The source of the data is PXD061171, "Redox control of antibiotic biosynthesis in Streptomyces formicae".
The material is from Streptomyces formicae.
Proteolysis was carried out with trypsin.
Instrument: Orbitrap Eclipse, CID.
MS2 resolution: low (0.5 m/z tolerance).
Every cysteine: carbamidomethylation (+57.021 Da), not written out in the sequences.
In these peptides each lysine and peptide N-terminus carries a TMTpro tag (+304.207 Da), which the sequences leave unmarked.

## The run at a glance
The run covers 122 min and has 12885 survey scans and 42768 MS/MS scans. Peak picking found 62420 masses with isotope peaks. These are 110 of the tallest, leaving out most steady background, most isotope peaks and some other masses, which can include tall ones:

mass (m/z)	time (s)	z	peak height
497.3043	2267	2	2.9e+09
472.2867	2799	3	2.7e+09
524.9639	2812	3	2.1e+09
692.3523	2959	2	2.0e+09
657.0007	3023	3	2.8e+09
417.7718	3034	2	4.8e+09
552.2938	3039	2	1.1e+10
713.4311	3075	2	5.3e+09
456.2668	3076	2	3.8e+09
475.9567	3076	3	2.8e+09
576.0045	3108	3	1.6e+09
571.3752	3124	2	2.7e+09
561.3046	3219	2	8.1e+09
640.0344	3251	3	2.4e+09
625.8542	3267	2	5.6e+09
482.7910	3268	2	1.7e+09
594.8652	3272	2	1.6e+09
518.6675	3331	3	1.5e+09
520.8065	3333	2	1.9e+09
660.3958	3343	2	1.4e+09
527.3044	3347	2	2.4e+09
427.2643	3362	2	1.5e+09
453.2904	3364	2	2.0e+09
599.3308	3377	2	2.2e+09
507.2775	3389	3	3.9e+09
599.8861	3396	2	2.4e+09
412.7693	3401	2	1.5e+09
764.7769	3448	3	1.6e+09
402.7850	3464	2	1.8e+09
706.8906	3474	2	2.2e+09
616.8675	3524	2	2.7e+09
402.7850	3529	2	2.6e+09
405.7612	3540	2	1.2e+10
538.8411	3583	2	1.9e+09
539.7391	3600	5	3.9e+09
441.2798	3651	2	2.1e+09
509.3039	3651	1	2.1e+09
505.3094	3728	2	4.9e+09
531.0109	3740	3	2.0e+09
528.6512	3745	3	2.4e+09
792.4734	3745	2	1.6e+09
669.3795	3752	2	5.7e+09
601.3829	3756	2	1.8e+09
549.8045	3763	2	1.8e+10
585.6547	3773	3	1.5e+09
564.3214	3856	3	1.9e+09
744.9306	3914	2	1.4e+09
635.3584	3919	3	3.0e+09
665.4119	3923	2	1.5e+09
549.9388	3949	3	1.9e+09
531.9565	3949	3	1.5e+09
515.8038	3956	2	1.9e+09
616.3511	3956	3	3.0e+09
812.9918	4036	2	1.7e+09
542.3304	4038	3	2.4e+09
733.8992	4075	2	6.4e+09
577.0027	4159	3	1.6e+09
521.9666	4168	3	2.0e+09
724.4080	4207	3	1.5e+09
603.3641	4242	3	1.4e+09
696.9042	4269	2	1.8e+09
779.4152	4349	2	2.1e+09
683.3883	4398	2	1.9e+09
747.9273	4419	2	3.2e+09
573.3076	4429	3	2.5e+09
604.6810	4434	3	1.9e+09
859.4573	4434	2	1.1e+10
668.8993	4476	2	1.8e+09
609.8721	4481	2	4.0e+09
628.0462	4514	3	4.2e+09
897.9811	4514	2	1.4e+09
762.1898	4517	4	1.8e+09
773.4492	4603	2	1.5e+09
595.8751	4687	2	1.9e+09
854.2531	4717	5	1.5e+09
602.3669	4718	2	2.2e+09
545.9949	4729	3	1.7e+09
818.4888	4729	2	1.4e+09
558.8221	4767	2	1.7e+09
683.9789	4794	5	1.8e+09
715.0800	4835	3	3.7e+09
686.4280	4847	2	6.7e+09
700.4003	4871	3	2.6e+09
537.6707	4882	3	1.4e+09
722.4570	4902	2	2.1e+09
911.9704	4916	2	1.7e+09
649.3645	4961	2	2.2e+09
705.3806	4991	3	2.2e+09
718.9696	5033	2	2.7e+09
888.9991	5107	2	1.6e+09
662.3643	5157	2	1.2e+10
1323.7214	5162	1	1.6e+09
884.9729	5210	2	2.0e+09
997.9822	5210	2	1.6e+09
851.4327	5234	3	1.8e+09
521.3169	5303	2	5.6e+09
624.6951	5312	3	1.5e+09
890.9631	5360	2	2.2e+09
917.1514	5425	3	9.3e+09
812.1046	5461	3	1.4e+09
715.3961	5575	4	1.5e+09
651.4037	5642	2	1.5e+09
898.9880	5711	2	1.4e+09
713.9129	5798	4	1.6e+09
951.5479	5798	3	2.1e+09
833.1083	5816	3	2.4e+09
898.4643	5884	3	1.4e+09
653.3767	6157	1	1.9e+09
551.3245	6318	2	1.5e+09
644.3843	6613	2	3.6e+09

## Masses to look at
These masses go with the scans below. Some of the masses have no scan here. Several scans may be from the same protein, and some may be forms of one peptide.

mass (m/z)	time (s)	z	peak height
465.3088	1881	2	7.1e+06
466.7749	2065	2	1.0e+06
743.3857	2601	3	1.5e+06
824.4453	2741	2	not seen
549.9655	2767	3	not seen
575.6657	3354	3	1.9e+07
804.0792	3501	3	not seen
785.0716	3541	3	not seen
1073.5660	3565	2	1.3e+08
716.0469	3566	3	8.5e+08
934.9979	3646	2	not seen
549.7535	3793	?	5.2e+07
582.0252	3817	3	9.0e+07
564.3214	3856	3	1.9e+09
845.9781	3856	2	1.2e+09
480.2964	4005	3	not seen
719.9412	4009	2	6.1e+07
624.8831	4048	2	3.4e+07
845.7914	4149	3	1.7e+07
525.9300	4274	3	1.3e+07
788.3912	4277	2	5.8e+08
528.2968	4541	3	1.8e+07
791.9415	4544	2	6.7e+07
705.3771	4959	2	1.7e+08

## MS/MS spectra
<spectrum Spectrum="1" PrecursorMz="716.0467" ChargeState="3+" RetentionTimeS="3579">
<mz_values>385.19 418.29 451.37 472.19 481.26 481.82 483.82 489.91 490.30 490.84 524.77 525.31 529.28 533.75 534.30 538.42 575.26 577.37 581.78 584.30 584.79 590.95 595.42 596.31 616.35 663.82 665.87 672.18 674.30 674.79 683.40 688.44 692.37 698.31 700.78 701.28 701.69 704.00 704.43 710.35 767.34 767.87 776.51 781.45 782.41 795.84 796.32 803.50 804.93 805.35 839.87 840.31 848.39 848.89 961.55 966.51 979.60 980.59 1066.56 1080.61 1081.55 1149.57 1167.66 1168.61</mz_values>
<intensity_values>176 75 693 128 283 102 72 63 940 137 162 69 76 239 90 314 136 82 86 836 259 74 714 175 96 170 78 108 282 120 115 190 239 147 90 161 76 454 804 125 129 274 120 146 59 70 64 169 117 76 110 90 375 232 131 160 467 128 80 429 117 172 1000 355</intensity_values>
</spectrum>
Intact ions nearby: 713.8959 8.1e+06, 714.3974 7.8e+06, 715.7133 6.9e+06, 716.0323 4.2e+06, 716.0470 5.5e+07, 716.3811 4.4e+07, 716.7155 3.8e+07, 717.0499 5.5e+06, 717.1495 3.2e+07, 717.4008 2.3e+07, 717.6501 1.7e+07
Possible peptides:
* INGVDYNSPTADGSK (0.99)
Source protein: Neutral metalloproteinase (KY5_0630c, A0A291Q2C1)
Fragment annotation: 418.29 = b1, 451.37 = y1, 483.82 = b6^2, 490.30 = y7^2, 533.75 = y8^2, 538.42 = y2, 577.37 = y3-H2O, 584.30 = b8^2, 590.95 = y9^2, 595.42 = y3, 596.31 = y3 iso1, 683.40 = b10^2, 688.44 = b4, 776.51 = b12^2, 781.45 = y5, 782.41 = y5 iso1, 795.84 = b13-H2O^2, 803.50 = b5, 804.93 = b13^2, 848.39 = b14^2, 961.55 = y7-H2O, 966.51 = b6, 979.60 = y7, 980.59 = y7 iso1, 1066.56 = y8, 1080.61 = b7, 1081.55 = b7 iso1, 1167.66 = b8, 1168.61 = b8 iso1

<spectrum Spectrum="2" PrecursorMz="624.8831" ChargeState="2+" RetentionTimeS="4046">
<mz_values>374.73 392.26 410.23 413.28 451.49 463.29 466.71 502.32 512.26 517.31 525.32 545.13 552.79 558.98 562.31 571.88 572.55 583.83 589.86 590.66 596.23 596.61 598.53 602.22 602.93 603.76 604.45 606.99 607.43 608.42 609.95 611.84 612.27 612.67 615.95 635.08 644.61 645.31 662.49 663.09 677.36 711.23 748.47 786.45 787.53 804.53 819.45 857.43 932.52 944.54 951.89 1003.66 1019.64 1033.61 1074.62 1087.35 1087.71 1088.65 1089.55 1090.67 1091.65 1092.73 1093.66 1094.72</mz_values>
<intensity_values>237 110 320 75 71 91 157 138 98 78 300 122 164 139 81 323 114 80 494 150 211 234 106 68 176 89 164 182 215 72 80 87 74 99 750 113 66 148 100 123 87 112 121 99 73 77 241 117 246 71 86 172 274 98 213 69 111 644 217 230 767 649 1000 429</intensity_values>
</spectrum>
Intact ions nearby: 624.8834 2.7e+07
Possible peptides:
* SATLAALAAR (0.90)
Source protein: 5-keto-2-deoxygluconokinase (KY5_2886c, A0A291Q8Z2)
Fragment annotation: 392.26 = b1, 413.28 = y4-NH3, 463.29 = b2, 615.95 = precursor-H2O^2, 677.36 = b4, 748.47 = b5, 786.45 = y8, 819.45 = b6, 857.43 = y9, 932.52 = b7, 1003.66 = b8, 1074.62 = b9

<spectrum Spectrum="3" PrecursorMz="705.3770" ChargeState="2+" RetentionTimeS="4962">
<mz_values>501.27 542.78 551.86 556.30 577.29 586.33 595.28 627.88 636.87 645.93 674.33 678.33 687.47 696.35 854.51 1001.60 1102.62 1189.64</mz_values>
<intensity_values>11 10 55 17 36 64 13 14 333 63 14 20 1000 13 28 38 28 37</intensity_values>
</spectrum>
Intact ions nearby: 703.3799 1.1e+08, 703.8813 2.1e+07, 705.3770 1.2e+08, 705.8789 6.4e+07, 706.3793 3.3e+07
Possible peptides:
* ALTTYFTSTT (0.90)
Source protein: Neutral metalloproteinase (KY5_0630c, A0A291Q2C1)
Fragment annotation: 854.51 = b5, 1001.60 = b6, 1102.62 = b7, 1189.64 = b8

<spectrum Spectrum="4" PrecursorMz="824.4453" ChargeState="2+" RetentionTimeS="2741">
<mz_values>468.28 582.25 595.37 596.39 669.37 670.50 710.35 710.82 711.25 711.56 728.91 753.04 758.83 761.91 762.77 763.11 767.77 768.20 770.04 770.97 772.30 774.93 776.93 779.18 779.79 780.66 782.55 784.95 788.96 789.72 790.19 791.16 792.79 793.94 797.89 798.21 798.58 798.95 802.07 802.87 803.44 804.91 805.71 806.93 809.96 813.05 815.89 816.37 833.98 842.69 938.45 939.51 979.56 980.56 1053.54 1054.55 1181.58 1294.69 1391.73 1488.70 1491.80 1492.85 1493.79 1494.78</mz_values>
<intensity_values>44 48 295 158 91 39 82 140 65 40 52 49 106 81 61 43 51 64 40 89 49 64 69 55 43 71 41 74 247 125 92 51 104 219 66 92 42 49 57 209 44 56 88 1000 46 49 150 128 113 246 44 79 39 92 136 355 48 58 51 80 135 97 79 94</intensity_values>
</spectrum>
Relative to scan 1, the neutral mass is about 498.24 Da lighter. The peaks in common include scan 1's y3 and y7. Moved by the same mass: scan 1's b6 to 468.28 (b1 here), b7 to 582.25 (b2 here), b8 to 669.37 (b3 here).
Possible peptides:
* YNSPTADGSK (0.60)
Source protein: Neutral metalloproteinase (KY5_0630c, A0A291Q2C1), if the peptide is right
Fragment annotation: 468.28 = b1, 582.25 = b2, 595.37 = y3, 669.37 = b3, 670.50 = b3 iso1, 710.35 = y4, 938.45 = b6, 979.56 = y7, 1053.54 = b7

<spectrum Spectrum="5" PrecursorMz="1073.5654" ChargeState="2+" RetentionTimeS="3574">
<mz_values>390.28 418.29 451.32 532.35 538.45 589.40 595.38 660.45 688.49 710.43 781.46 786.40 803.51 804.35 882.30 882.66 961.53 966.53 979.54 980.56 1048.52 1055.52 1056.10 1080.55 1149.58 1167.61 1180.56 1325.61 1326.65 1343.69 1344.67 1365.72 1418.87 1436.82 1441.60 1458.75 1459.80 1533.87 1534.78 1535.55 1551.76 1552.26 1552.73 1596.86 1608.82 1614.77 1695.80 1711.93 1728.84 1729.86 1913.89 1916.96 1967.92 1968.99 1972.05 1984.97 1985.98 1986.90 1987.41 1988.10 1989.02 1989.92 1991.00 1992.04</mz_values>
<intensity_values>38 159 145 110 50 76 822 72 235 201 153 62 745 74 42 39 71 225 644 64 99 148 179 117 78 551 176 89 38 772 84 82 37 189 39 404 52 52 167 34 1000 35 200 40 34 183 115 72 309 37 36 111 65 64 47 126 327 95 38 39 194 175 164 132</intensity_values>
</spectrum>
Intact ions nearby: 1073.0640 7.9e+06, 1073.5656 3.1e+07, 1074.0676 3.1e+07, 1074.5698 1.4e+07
Same neutral mass as scan 1, in a different charge state and at about the same time. The peaks in common include scan 1's b6, b7, b8, y1, y2, y3, y5 and y7.
Possible peptides:
* INGVDYNSPTADGSK (0.99)
Source protein: Neutral metalloproteinase (KY5_0630c, A0A291Q2C1)
Fragment annotation: 390.28 = a1, 418.29 = b1, 451.32 = y1, 532.35 = b2, 538.45 = y2, 589.40 = b3, 595.38 = y3, 660.45 = a4, 688.49 = b4, 710.43 = y4, 781.46 = y5, 786.40 = b5-NH3, 803.51 = b5, 804.35 = b5 iso1, 882.66 = y6, 961.53 = y7-H2O, 966.53 = b6, 979.54 = y7, 980.56 = y7 iso1, 1048.52 = y8-H2O, 1080.55 = b7, 1149.58 = b8-H2O, 1167.61 = b8, 1180.56 = y9, 1325.61 = y10-H2O, 1343.69 = y10, 1344.67 = y10 iso1, 1365.72 = b10, 1418.87 = b11-H2O, 1436.82 = b11, 1441.60 = y11-NH3, 1458.75 = y11, 1459.80 = y11 iso1, 1533.87 = b12-H2O, 1534.78 = b12-NH3, 1551.76 = b12, 1596.86 = y13-H2O, 1608.82 = b13, 1614.77 = y13, 1695.80 = b14, 1711.93 = y14-NH3, 1728.84 = y14, 1729.86 = y14 iso1

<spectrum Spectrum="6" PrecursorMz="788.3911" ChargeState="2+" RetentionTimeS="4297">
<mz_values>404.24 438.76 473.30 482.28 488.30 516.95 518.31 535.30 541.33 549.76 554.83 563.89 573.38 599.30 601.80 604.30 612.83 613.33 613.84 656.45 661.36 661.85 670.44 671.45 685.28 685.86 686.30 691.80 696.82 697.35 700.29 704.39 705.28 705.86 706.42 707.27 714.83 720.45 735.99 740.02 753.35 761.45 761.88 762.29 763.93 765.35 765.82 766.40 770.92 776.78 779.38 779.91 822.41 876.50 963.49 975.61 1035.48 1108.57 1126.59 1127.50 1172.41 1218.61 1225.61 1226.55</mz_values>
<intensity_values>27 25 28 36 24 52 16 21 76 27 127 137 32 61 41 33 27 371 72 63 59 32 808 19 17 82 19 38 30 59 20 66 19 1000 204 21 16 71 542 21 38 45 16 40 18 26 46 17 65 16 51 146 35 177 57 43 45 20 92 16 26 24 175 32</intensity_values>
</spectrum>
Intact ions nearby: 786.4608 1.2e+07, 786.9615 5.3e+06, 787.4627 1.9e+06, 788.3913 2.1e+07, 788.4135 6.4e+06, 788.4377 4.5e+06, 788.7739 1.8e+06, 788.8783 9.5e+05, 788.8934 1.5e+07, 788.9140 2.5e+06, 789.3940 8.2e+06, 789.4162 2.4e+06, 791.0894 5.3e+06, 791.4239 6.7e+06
Possible peptides:
* VHYGDSYVNAF (0.99)
Source protein: Neutral metalloproteinase (KY5_0630c, A0A291Q2C1)
Fragment annotation: 404.24 = b1, 541.33 = b2, 554.83 = b7-H2O^2, 563.89 = b7^2, 613.33 = y5, 670.44 = b9^2, 700.29 = y6, 704.39 = b3, 705.28 = b3 iso1, 705.86 = b10^2, 761.45 = b4, 779.38 = precursor-H2O^2, 876.50 = b5, 963.49 = b6, 1035.48 = y9, 1108.57 = b7-H2O, 1126.59 = b7, 1127.50 = b7 iso1, 1172.41 = y10, 1225.61 = b8, 1226.55 = b8 iso1

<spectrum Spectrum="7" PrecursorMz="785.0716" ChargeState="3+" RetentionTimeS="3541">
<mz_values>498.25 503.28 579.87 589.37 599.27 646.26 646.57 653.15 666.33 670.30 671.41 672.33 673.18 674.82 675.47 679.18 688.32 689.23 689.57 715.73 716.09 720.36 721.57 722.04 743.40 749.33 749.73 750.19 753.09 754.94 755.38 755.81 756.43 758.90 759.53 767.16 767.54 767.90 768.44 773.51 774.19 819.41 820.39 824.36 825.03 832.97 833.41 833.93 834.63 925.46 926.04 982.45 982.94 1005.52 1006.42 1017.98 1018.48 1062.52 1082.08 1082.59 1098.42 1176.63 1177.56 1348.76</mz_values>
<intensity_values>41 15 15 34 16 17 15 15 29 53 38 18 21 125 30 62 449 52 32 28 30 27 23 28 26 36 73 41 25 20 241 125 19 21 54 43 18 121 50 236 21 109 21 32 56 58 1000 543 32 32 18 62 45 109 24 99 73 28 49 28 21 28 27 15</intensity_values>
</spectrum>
Possible peptides:
* DANDVWGNGKPSNAQTA (0.99)
Source protein: Neutral metalloproteinase (KY5_0630c, A0A291Q2C1)
Fragment annotation: 670.30 = y7-H2O, 674.82 = y11^2, 688.32 = y7, 689.23 = y7 iso1, 720.36 = b4, 767.90 = y12^2, 819.41 = b5, 820.39 = b5 iso1, 833.41 = b10^2, 925.46 = b12^2, 1005.52 = b6, 1006.42 = b6 iso1, 1017.98 = b14^2, 1062.52 = b7, 1082.08 = b15^2, 1176.63 = b8, 1348.76 = y11

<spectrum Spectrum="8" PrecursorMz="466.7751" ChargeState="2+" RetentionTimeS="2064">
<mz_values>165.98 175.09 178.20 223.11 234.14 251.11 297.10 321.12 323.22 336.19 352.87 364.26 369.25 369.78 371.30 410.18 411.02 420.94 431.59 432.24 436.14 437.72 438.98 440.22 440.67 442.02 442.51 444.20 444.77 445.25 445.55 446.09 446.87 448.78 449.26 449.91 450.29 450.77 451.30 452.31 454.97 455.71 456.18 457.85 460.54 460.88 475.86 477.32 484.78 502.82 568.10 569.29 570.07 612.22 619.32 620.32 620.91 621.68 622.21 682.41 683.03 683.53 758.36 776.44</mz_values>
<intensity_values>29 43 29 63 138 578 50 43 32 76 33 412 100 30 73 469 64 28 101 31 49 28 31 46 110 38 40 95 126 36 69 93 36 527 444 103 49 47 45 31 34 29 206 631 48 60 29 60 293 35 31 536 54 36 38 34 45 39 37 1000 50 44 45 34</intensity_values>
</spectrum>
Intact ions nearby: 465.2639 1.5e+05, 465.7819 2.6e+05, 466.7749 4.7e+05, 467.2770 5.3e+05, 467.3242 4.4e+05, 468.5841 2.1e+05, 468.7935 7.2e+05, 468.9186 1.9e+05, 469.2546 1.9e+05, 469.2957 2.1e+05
Possible peptides: unassigned

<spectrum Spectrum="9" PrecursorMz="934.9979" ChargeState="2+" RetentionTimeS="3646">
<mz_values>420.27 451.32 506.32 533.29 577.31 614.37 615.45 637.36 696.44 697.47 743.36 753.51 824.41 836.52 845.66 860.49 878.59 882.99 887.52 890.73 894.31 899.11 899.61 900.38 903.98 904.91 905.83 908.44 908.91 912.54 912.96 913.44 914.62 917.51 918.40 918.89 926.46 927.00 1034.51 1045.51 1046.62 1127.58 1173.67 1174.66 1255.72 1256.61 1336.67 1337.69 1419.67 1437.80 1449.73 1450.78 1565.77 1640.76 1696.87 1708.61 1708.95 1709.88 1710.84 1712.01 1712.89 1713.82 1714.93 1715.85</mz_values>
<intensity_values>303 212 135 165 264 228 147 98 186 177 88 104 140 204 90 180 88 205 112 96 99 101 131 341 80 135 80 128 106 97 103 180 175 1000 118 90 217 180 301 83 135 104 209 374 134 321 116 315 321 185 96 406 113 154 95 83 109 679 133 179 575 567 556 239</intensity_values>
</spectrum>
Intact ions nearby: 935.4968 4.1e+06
Possible peptides:
* DLYGANSTEYK (0.99)
Source protein: Neutral metalloproteinase (KY5_0630c, A0A291Q2C1)
Fragment annotation: 420.27 = b1, 451.32 = y1, 533.29 = b2, 614.37 = y2, 696.44 = b3, 743.36 = y3, 753.51 = b4, 824.41 = b5, 1045.51 = y6, 1173.67 = y8, 1255.72 = b9, 1336.67 = y9, 1449.73 = y10

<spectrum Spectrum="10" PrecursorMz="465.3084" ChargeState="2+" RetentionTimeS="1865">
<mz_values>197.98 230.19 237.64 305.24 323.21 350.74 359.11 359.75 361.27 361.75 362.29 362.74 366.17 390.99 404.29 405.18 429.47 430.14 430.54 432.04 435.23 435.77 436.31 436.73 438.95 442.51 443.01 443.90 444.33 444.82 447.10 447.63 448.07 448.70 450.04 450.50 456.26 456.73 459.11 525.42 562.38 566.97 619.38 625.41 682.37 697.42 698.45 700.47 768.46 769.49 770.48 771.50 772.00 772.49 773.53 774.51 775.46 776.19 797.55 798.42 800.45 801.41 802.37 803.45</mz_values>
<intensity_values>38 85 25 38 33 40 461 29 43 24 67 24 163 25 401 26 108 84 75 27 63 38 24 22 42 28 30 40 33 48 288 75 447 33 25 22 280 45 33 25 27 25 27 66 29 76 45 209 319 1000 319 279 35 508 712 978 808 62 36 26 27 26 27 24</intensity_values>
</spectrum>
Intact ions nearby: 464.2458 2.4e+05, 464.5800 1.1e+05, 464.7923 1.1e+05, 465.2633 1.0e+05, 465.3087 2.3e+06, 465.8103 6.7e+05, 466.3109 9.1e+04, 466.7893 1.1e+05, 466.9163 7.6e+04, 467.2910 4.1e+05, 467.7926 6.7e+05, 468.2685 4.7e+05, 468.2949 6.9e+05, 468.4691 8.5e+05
Possible peptides: unknown

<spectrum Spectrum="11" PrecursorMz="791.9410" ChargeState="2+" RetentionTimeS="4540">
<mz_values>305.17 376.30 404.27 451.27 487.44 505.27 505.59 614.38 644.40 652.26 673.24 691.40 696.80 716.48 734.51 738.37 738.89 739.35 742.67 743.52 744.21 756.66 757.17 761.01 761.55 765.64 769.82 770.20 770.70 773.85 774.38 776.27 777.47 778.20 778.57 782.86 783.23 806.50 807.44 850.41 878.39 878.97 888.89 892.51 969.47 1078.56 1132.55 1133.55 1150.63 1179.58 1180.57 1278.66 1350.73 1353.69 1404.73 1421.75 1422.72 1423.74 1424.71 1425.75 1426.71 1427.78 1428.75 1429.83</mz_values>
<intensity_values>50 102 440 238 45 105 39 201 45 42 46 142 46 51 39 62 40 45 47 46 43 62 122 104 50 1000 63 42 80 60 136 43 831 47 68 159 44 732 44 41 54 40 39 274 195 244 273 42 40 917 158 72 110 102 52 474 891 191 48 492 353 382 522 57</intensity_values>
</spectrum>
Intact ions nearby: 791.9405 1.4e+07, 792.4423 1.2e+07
Possible peptides:
* VTWDYYK (0.99)
Source protein: Neutral metalloproteinase (KY5_0630c, A0A291Q2C1)
Fragment annotation: 376.30 = a1, 404.27 = b1, 451.27 = y1, 487.44 = b2-H2O, 505.27 = b2, 614.38 = y2, 673.24 = b3-H2O, 691.40 = b3, 777.47 = y3, 782.86 = precursor-H2O^2, 806.50 = b4, 807.44 = b4 iso1, 892.51 = y4, 969.47 = b5, 1078.56 = y5, 1132.55 = b6, 1133.55 = b6 iso1, 1179.58 = y6, 1180.57 = y6 iso1

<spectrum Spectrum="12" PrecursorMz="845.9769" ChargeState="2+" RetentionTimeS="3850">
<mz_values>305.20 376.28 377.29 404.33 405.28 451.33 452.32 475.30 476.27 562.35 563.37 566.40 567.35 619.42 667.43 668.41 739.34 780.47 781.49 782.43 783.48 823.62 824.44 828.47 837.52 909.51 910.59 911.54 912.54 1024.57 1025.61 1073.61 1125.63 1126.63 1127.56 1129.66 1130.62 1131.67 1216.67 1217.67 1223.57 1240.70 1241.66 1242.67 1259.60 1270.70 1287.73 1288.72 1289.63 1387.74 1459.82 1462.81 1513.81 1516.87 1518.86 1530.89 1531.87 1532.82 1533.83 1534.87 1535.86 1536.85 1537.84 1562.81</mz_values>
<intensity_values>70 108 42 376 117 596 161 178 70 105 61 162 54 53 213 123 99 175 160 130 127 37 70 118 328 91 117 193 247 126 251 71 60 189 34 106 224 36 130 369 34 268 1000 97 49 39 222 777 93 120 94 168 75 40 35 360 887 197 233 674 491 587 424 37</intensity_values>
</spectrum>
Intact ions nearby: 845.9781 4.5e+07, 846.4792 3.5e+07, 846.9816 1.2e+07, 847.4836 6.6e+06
Possible peptides:
* VASGYELTDK (0.99)
Source protein: Neutral metalloproteinase (KY5_0630c, A0A291Q2C1)
Fragment annotation: 376.28 = a1, 404.33 = b1, 405.28 = b1 iso1, 451.33 = y1, 452.32 = y1 iso1, 475.30 = b2, 476.27 = b2 iso1, 562.35 = b3, 566.40 = y2, 567.35 = y2 iso1, 619.42 = b4, 667.43 = y3, 780.47 = y4, 909.51 = y5, 911.54 = b6, 1024.57 = b7, 1125.63 = b8, 1129.66 = y7, 1216.67 = y8, 1240.70 = b9, 1270.70 = y9-NH3, 1287.73 = y9

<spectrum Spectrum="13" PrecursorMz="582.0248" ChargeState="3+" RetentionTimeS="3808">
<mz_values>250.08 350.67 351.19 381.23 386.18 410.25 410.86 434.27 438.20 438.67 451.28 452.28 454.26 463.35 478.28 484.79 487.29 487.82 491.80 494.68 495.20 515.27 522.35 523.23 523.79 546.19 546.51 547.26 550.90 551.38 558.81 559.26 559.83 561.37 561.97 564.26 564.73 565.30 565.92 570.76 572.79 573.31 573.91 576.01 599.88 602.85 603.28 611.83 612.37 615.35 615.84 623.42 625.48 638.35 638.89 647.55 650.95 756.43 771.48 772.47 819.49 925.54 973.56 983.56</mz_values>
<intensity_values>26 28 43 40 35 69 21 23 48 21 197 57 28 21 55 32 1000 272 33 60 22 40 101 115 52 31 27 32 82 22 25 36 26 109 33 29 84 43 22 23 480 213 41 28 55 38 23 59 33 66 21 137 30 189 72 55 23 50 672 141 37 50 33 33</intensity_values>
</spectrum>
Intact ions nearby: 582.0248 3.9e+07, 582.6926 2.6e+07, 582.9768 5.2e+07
Possible peptides:
* QLPGAPGPVTAK (0.99)
Source protein: aminodeoxychorismate lyase (KY5_1331c, A0A291Q3R9)
Fragment annotation: 451.28 = y1, 452.28 = y1 iso1, 487.29 = y7^2, 522.35 = y2, 523.23 = y8^2, 551.38 = y9^2, 561.37 = b9^2, 599.88 = y10^2, 611.83 = b10^2, 623.42 = y3, 638.35 = b11-H2O^2, 771.48 = b5, 772.47 = b5 iso1, 819.49 = y5, 925.54 = b7, 973.56 = y7

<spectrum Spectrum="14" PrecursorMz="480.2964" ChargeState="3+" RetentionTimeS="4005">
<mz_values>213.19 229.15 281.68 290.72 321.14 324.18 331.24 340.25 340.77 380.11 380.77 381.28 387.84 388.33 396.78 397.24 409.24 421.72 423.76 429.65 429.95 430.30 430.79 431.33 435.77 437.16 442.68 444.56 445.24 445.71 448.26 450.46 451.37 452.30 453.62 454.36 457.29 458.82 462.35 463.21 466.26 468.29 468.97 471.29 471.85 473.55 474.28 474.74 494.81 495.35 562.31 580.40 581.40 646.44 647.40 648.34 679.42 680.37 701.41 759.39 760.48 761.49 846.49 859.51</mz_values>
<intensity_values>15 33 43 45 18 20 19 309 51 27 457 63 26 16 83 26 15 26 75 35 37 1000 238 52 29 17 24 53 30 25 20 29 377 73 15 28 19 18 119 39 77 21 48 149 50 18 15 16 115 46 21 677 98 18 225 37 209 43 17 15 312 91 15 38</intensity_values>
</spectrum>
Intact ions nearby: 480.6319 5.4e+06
Possible peptides:
* DNILVEK (0.99)
Source protein: Putative secreted protein (KY5_2989, A0A291Q938)
Fragment annotation: 290.72 = y2^2, 340.25 = y3^2, 380.77 = b4^2, 396.78 = y4^2, 430.30 = b5^2, 451.37 = y1, 452.30 = y1 iso1, 494.81 = b6^2, 580.40 = y2, 581.40 = y2 iso1, 647.40 = b3, 648.34 = b3 iso1, 679.42 = y3, 680.37 = y3 iso1, 760.48 = b4, 761.49 = b4 iso1, 859.51 = b5

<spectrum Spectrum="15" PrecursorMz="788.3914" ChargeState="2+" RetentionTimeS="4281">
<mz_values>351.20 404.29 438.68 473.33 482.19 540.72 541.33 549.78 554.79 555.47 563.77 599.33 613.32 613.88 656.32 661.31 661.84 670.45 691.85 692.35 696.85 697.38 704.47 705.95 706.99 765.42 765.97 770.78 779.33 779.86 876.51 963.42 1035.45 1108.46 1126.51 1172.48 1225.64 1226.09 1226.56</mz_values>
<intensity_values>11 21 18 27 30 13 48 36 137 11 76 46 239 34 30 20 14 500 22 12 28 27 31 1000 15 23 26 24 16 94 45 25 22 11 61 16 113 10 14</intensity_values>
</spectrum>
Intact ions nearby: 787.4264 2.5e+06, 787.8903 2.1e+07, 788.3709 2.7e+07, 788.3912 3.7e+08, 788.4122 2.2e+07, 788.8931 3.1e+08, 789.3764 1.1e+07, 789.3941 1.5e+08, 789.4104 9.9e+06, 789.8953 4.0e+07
The same precursor as scan 6 and at about the same time. Recurring here: that scan's b6, b7, b7^2, b8, b9^2, b10^2, y5 and y9.
Possible peptides:
* VHYGDSYVNAF (0.99)
Source protein: Neutral metalloproteinase (KY5_0630c, A0A291Q2C1)
Fragment annotation: 351.20 = y3, 404.29 = b1, 541.33 = b2, 554.79 = b7-H2O^2, 563.77 = b7^2, 613.32 = y5, 670.45 = b9^2, 704.47 = b3, 705.95 = b10^2, 876.51 = b5, 963.42 = b6, 1035.45 = y9, 1126.51 = b7, 1225.64 = b8

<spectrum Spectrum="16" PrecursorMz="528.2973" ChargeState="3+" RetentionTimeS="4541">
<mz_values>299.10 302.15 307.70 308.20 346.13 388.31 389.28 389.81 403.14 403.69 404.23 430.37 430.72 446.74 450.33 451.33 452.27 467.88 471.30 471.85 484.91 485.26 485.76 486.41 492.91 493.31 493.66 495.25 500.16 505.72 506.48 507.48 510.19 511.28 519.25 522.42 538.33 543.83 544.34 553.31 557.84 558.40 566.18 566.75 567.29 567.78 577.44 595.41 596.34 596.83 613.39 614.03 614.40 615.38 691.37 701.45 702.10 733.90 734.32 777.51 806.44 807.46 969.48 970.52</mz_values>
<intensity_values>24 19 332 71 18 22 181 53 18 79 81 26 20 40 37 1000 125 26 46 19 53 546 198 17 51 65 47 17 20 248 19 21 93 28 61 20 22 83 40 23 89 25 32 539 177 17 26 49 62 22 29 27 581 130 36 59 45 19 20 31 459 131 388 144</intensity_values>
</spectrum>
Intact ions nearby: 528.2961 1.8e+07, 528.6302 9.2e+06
Same neutral mass as scan 11, in a different charge state and at about the same time. Recurring here: that scan's b3, b4, b5, y1, y2 and y3.
Possible peptides:
* VTWDYYK (0.99)
Source protein: Neutral metalloproteinase (KY5_0630c, A0A291Q2C1)
Fragment annotation: 307.70 = y2^2, 389.28 = y3^2, 403.69 = b4^2, 446.74 = y4^2, 451.33 = y1, 452.27 = y1 iso1, 485.26 = b5^2, 557.84 = b6-H2O^2, 566.75 = b6^2, 596.34 = y2-H2O, 614.40 = y2, 615.38 = y2 iso1, 691.37 = b3, 777.51 = y3, 806.44 = b4, 807.46 = b4 iso1, 969.48 = b5, 970.52 = b5 iso1

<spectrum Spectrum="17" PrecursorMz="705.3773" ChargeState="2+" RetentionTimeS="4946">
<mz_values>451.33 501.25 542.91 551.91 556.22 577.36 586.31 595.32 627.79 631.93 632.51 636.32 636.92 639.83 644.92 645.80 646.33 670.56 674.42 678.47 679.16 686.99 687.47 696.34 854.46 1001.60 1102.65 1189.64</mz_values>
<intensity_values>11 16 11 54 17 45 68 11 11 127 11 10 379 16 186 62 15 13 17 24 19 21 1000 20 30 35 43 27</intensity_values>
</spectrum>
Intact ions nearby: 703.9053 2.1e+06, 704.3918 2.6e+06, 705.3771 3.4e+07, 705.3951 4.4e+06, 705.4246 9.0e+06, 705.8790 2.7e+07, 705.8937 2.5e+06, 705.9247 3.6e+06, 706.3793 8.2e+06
Same precursor as scan 3 and at about the same time. Recurring here: that scan's b5, b6, b7 and b8.
Possible peptides:
* ALTTYFTSTT (0.90)
Source protein: Neutral metalloproteinase (KY5_0630c, A0A291Q2C1)
Fragment annotation: 854.46 = b5, 1001.60 = b6, 1102.65 = b7, 1189.64 = b8

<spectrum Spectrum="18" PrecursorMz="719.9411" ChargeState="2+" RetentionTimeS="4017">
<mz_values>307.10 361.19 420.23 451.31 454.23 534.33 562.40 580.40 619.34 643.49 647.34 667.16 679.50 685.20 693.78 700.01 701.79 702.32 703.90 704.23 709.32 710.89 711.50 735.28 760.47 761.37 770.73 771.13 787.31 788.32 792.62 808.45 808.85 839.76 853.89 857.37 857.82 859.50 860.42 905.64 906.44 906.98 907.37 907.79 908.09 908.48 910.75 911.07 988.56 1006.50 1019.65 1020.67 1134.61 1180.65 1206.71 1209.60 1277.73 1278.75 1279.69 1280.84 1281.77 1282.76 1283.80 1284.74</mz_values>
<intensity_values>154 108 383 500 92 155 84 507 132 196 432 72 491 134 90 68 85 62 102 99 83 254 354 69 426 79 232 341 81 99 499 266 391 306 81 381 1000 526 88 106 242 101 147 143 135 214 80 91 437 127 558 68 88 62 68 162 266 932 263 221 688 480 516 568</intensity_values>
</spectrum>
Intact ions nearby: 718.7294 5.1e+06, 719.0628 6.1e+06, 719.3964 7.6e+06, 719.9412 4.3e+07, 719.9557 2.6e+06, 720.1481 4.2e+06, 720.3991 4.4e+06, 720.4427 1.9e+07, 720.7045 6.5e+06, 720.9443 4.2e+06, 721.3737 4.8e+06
Same neutral mass as scan 14, in a different charge state and at about the same time. Recurring here: scan 14's b3, b4, b5, y1, y2 and y3.
Possible peptides:
* DNILVEK (0.99)
Source protein: Putative secreted protein (KY5_2989, A0A291Q938)
Fragment annotation: 420.23 = b1, 451.31 = y1, 534.33 = b2, 562.40 = y2-H2O, 580.40 = y2, 619.34 = a3, 647.34 = b3, 679.50 = y3, 710.89 = precursor-H2O^2, 760.47 = b4, 761.37 = b4 iso1, 792.62 = y4, 859.50 = b5, 860.42 = b5 iso1, 905.64 = y5, 988.56 = b6, 1019.65 = y6, 1020.67 = y6 iso1

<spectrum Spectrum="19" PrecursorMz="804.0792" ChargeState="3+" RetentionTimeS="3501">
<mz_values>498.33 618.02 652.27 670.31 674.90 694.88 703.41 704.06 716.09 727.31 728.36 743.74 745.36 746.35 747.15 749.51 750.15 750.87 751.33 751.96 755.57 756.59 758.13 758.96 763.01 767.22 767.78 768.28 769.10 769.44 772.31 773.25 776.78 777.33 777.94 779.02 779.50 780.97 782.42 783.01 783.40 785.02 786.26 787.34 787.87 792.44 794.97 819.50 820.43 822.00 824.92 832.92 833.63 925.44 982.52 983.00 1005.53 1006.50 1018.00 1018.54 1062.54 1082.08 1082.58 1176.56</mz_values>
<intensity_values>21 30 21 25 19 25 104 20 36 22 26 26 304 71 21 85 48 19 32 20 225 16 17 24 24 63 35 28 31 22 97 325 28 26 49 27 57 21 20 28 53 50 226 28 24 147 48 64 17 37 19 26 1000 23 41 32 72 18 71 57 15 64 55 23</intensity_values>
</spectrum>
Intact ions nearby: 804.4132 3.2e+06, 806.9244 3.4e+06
Relative to scan 7, the neutral mass is about 57.02 Da heavier. The peaks in common include scan 7's b5, b6, b7, b8 and b10^2. Shifted by that mass: that scan's y7 to 745.36 (y8 here).
Possible peptides:
* DANDVWGNGKPSNAQTAG (0.99)
Source protein: Neutral metalloproteinase (KY5_0630c, A0A291Q2C1)
Fragment annotation: 703.41 = y12^2 or b4-NH3, 727.31 = y8-H2O, 745.36 = y8, 746.35 = y8 iso1, 819.50 = b5, 820.43 = b5 iso1, 833.63 = b10^2, 1005.53 = b6, 1006.50 = b6 iso1, 1062.54 = b7, 1176.56 = b8

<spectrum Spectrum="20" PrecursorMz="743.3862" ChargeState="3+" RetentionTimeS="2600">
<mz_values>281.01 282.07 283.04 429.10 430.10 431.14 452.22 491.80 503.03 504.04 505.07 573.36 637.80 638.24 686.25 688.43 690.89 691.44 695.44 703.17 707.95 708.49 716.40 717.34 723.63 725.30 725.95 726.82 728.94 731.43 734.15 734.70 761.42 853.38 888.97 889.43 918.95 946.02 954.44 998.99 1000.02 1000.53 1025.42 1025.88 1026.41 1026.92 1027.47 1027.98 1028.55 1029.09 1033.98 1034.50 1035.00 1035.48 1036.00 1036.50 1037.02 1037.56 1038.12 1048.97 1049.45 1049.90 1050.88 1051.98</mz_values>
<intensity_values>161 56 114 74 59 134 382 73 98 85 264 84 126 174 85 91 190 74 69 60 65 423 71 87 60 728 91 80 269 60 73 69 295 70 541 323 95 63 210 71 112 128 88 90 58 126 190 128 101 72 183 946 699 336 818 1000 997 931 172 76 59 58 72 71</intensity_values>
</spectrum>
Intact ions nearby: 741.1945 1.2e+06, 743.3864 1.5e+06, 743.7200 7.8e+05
Possible peptides:
* SGTKYETGTQDNYR (0.90)
Source protein: Putative secreted protein (KY5_2989, A0A291Q938)
Fragment annotation: 452.22 = y3, 491.80 = b4^2, 573.36 = b5^2, 638.24 = b6^2, 688.43 = b7^2, 695.44 = y5, 707.95 = b8-H2O^2, 717.34 = b8^2, 853.38 = y7, 888.97 = b11^2, 918.95 = y13^2, 946.02 = b12^2, 954.44 = y8, 1027.47 = b13^2

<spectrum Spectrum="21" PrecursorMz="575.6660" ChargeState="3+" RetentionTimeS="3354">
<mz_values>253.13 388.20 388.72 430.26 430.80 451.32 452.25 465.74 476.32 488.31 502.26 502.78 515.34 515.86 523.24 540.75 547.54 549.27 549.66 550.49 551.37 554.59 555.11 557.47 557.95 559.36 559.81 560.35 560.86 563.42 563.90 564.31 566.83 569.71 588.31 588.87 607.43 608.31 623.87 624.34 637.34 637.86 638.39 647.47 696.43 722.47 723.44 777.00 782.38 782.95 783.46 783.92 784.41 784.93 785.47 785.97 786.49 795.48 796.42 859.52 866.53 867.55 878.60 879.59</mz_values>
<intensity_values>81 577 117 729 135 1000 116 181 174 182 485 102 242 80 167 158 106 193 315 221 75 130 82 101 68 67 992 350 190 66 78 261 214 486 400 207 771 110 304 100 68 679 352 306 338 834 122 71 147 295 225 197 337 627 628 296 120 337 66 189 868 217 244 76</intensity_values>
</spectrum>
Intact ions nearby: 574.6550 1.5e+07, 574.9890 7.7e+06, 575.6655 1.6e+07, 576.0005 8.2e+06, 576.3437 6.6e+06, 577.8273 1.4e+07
Possible peptides:
* YVEVAHDGVK (0.99)
Source protein: Protein tyrosine/serine phosphatase (KY5_5387c, A0A291QG34)
Fragment annotation: 430.26 = y5^2, 451.32 = y1, 452.25 = y1 iso1, 465.74 = y6^2, 502.26 = b6^2, 515.34 = y7^2, 559.81 = b7^2, 569.71 = precursor-H2O^3, 588.31 = b8^2, 607.43 = y3, 608.31 = y3 iso1, 637.86 = b9^2, 696.43 = b3, 722.47 = y4, 723.44 = y4 iso1, 795.48 = b4, 796.42 = b4 iso1, 859.52 = y5, 866.53 = b5, 867.55 = b5 iso1

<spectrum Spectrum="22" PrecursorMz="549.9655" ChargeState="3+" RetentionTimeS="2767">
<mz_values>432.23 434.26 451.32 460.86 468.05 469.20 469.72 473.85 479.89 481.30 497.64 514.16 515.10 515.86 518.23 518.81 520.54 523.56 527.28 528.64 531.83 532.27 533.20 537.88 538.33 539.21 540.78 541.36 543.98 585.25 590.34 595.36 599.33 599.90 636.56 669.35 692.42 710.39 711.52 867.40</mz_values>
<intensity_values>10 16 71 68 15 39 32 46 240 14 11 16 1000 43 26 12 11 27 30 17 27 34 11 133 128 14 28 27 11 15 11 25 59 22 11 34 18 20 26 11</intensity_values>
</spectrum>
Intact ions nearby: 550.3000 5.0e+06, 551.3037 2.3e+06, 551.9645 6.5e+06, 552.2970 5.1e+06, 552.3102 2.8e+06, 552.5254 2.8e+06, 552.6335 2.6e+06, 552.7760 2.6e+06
Compared with scan 5, this peptide measures about 498.24 Da lighter. Recurring here: scan 5's y1, y2, y3 and y4. Moved by the same mass: that scan's b8 to 669.35 (b3 here).
Possible peptides:
* YNSPTADGSK (0.90)
Source protein: Neutral metalloproteinase (KY5_0630c, A0A291Q2C1)
Fragment annotation: 451.32 = y1, 469.72 = b6^2, 518.23 = b7-H2O^2, 527.28 = b7^2, 538.33 = y2, 539.21 = y2 iso1, 595.36 = y3, 599.33 = b9^2, 669.35 = b3, 710.39 = y4

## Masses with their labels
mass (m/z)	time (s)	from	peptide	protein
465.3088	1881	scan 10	unknown	-
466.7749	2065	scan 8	unknown	-
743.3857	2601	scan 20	SGTKYETGTQDNYR	Putative secreted protein (A0A291Q938)
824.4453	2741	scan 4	YNSPTADGSK (uncertain)	Neutral metalloproteinase (A0A291Q2C1), if the peptide is right
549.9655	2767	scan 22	YNSPTADGSK	Neutral metalloproteinase (A0A291Q2C1)
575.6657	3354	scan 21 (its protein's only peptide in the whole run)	YVEVAHDGVK	Protein tyrosine/serine phosphatase (A0A291QG34) (rests on one peptide)
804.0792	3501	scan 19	DANDVWGNGKPSNAQTAG	Neutral metalloproteinase (A0A291Q2C1)
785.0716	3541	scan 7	DANDVWGNGKPSNAQTA	Neutral metalloproteinase (A0A291Q2C1)
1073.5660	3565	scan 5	INGVDYNSPTADGSK	Neutral metalloproteinase (A0A291Q2C1)
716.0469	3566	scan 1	INGVDYNSPTADGSK	Neutral metalloproteinase (A0A291Q2C1)
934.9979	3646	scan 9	DLYGANSTEYK	Neutral metalloproteinase (A0A291Q2C1)
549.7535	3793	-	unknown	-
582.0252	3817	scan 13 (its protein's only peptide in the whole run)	QLPGAPGPVTAK	aminodeoxychorismate lyase (A0A291Q3R9) (rests on one peptide)
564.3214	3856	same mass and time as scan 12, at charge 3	VASGYELTDK	Neutral metalloproteinase (A0A291Q2C1)
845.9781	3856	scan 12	VASGYELTDK	Neutral metalloproteinase (A0A291Q2C1)
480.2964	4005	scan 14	DNILVEK	Putative secreted protein (A0A291Q938)
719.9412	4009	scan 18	DNILVEK	Putative secreted protein (A0A291Q938)
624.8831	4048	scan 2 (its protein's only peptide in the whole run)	SATLAALAAR	5-keto-2-deoxygluconokinase (A0A291Q8Z2) (rests on one peptide)
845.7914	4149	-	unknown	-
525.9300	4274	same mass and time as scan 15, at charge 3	VHYGDSYVNAF	Neutral metalloproteinase (A0A291Q2C1)
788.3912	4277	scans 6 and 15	VHYGDSYVNAF	Neutral metalloproteinase (A0A291Q2C1)
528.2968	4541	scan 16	VTWDYYK	Neutral metalloproteinase (A0A291Q2C1)
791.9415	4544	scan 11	VTWDYYK	Neutral metalloproteinase (A0A291Q2C1)
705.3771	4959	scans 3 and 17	ALTTYFTSTT	Neutral metalloproteinase (A0A291Q2C1)

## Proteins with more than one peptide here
- Scans 1, 3, 5, 6, 7, 9, 11, 12, 15, 16, 17, 19 and 22: 9 peptides of Neutral metalloproteinase (KY5_0630c, A0A291Q2C1). These scans cover residues 236-245, 268-285, 294-300, 319-329, 467-481, 497-506 and 521-531 of its 543 residues. Scan 4 may belong here too.
- Scans 14, 18 and 20: 2 peptides of Putative secreted protein (KY5_2989, A0A291Q938). These scans cover residues 187-193 and 222-235 of its 645 residues.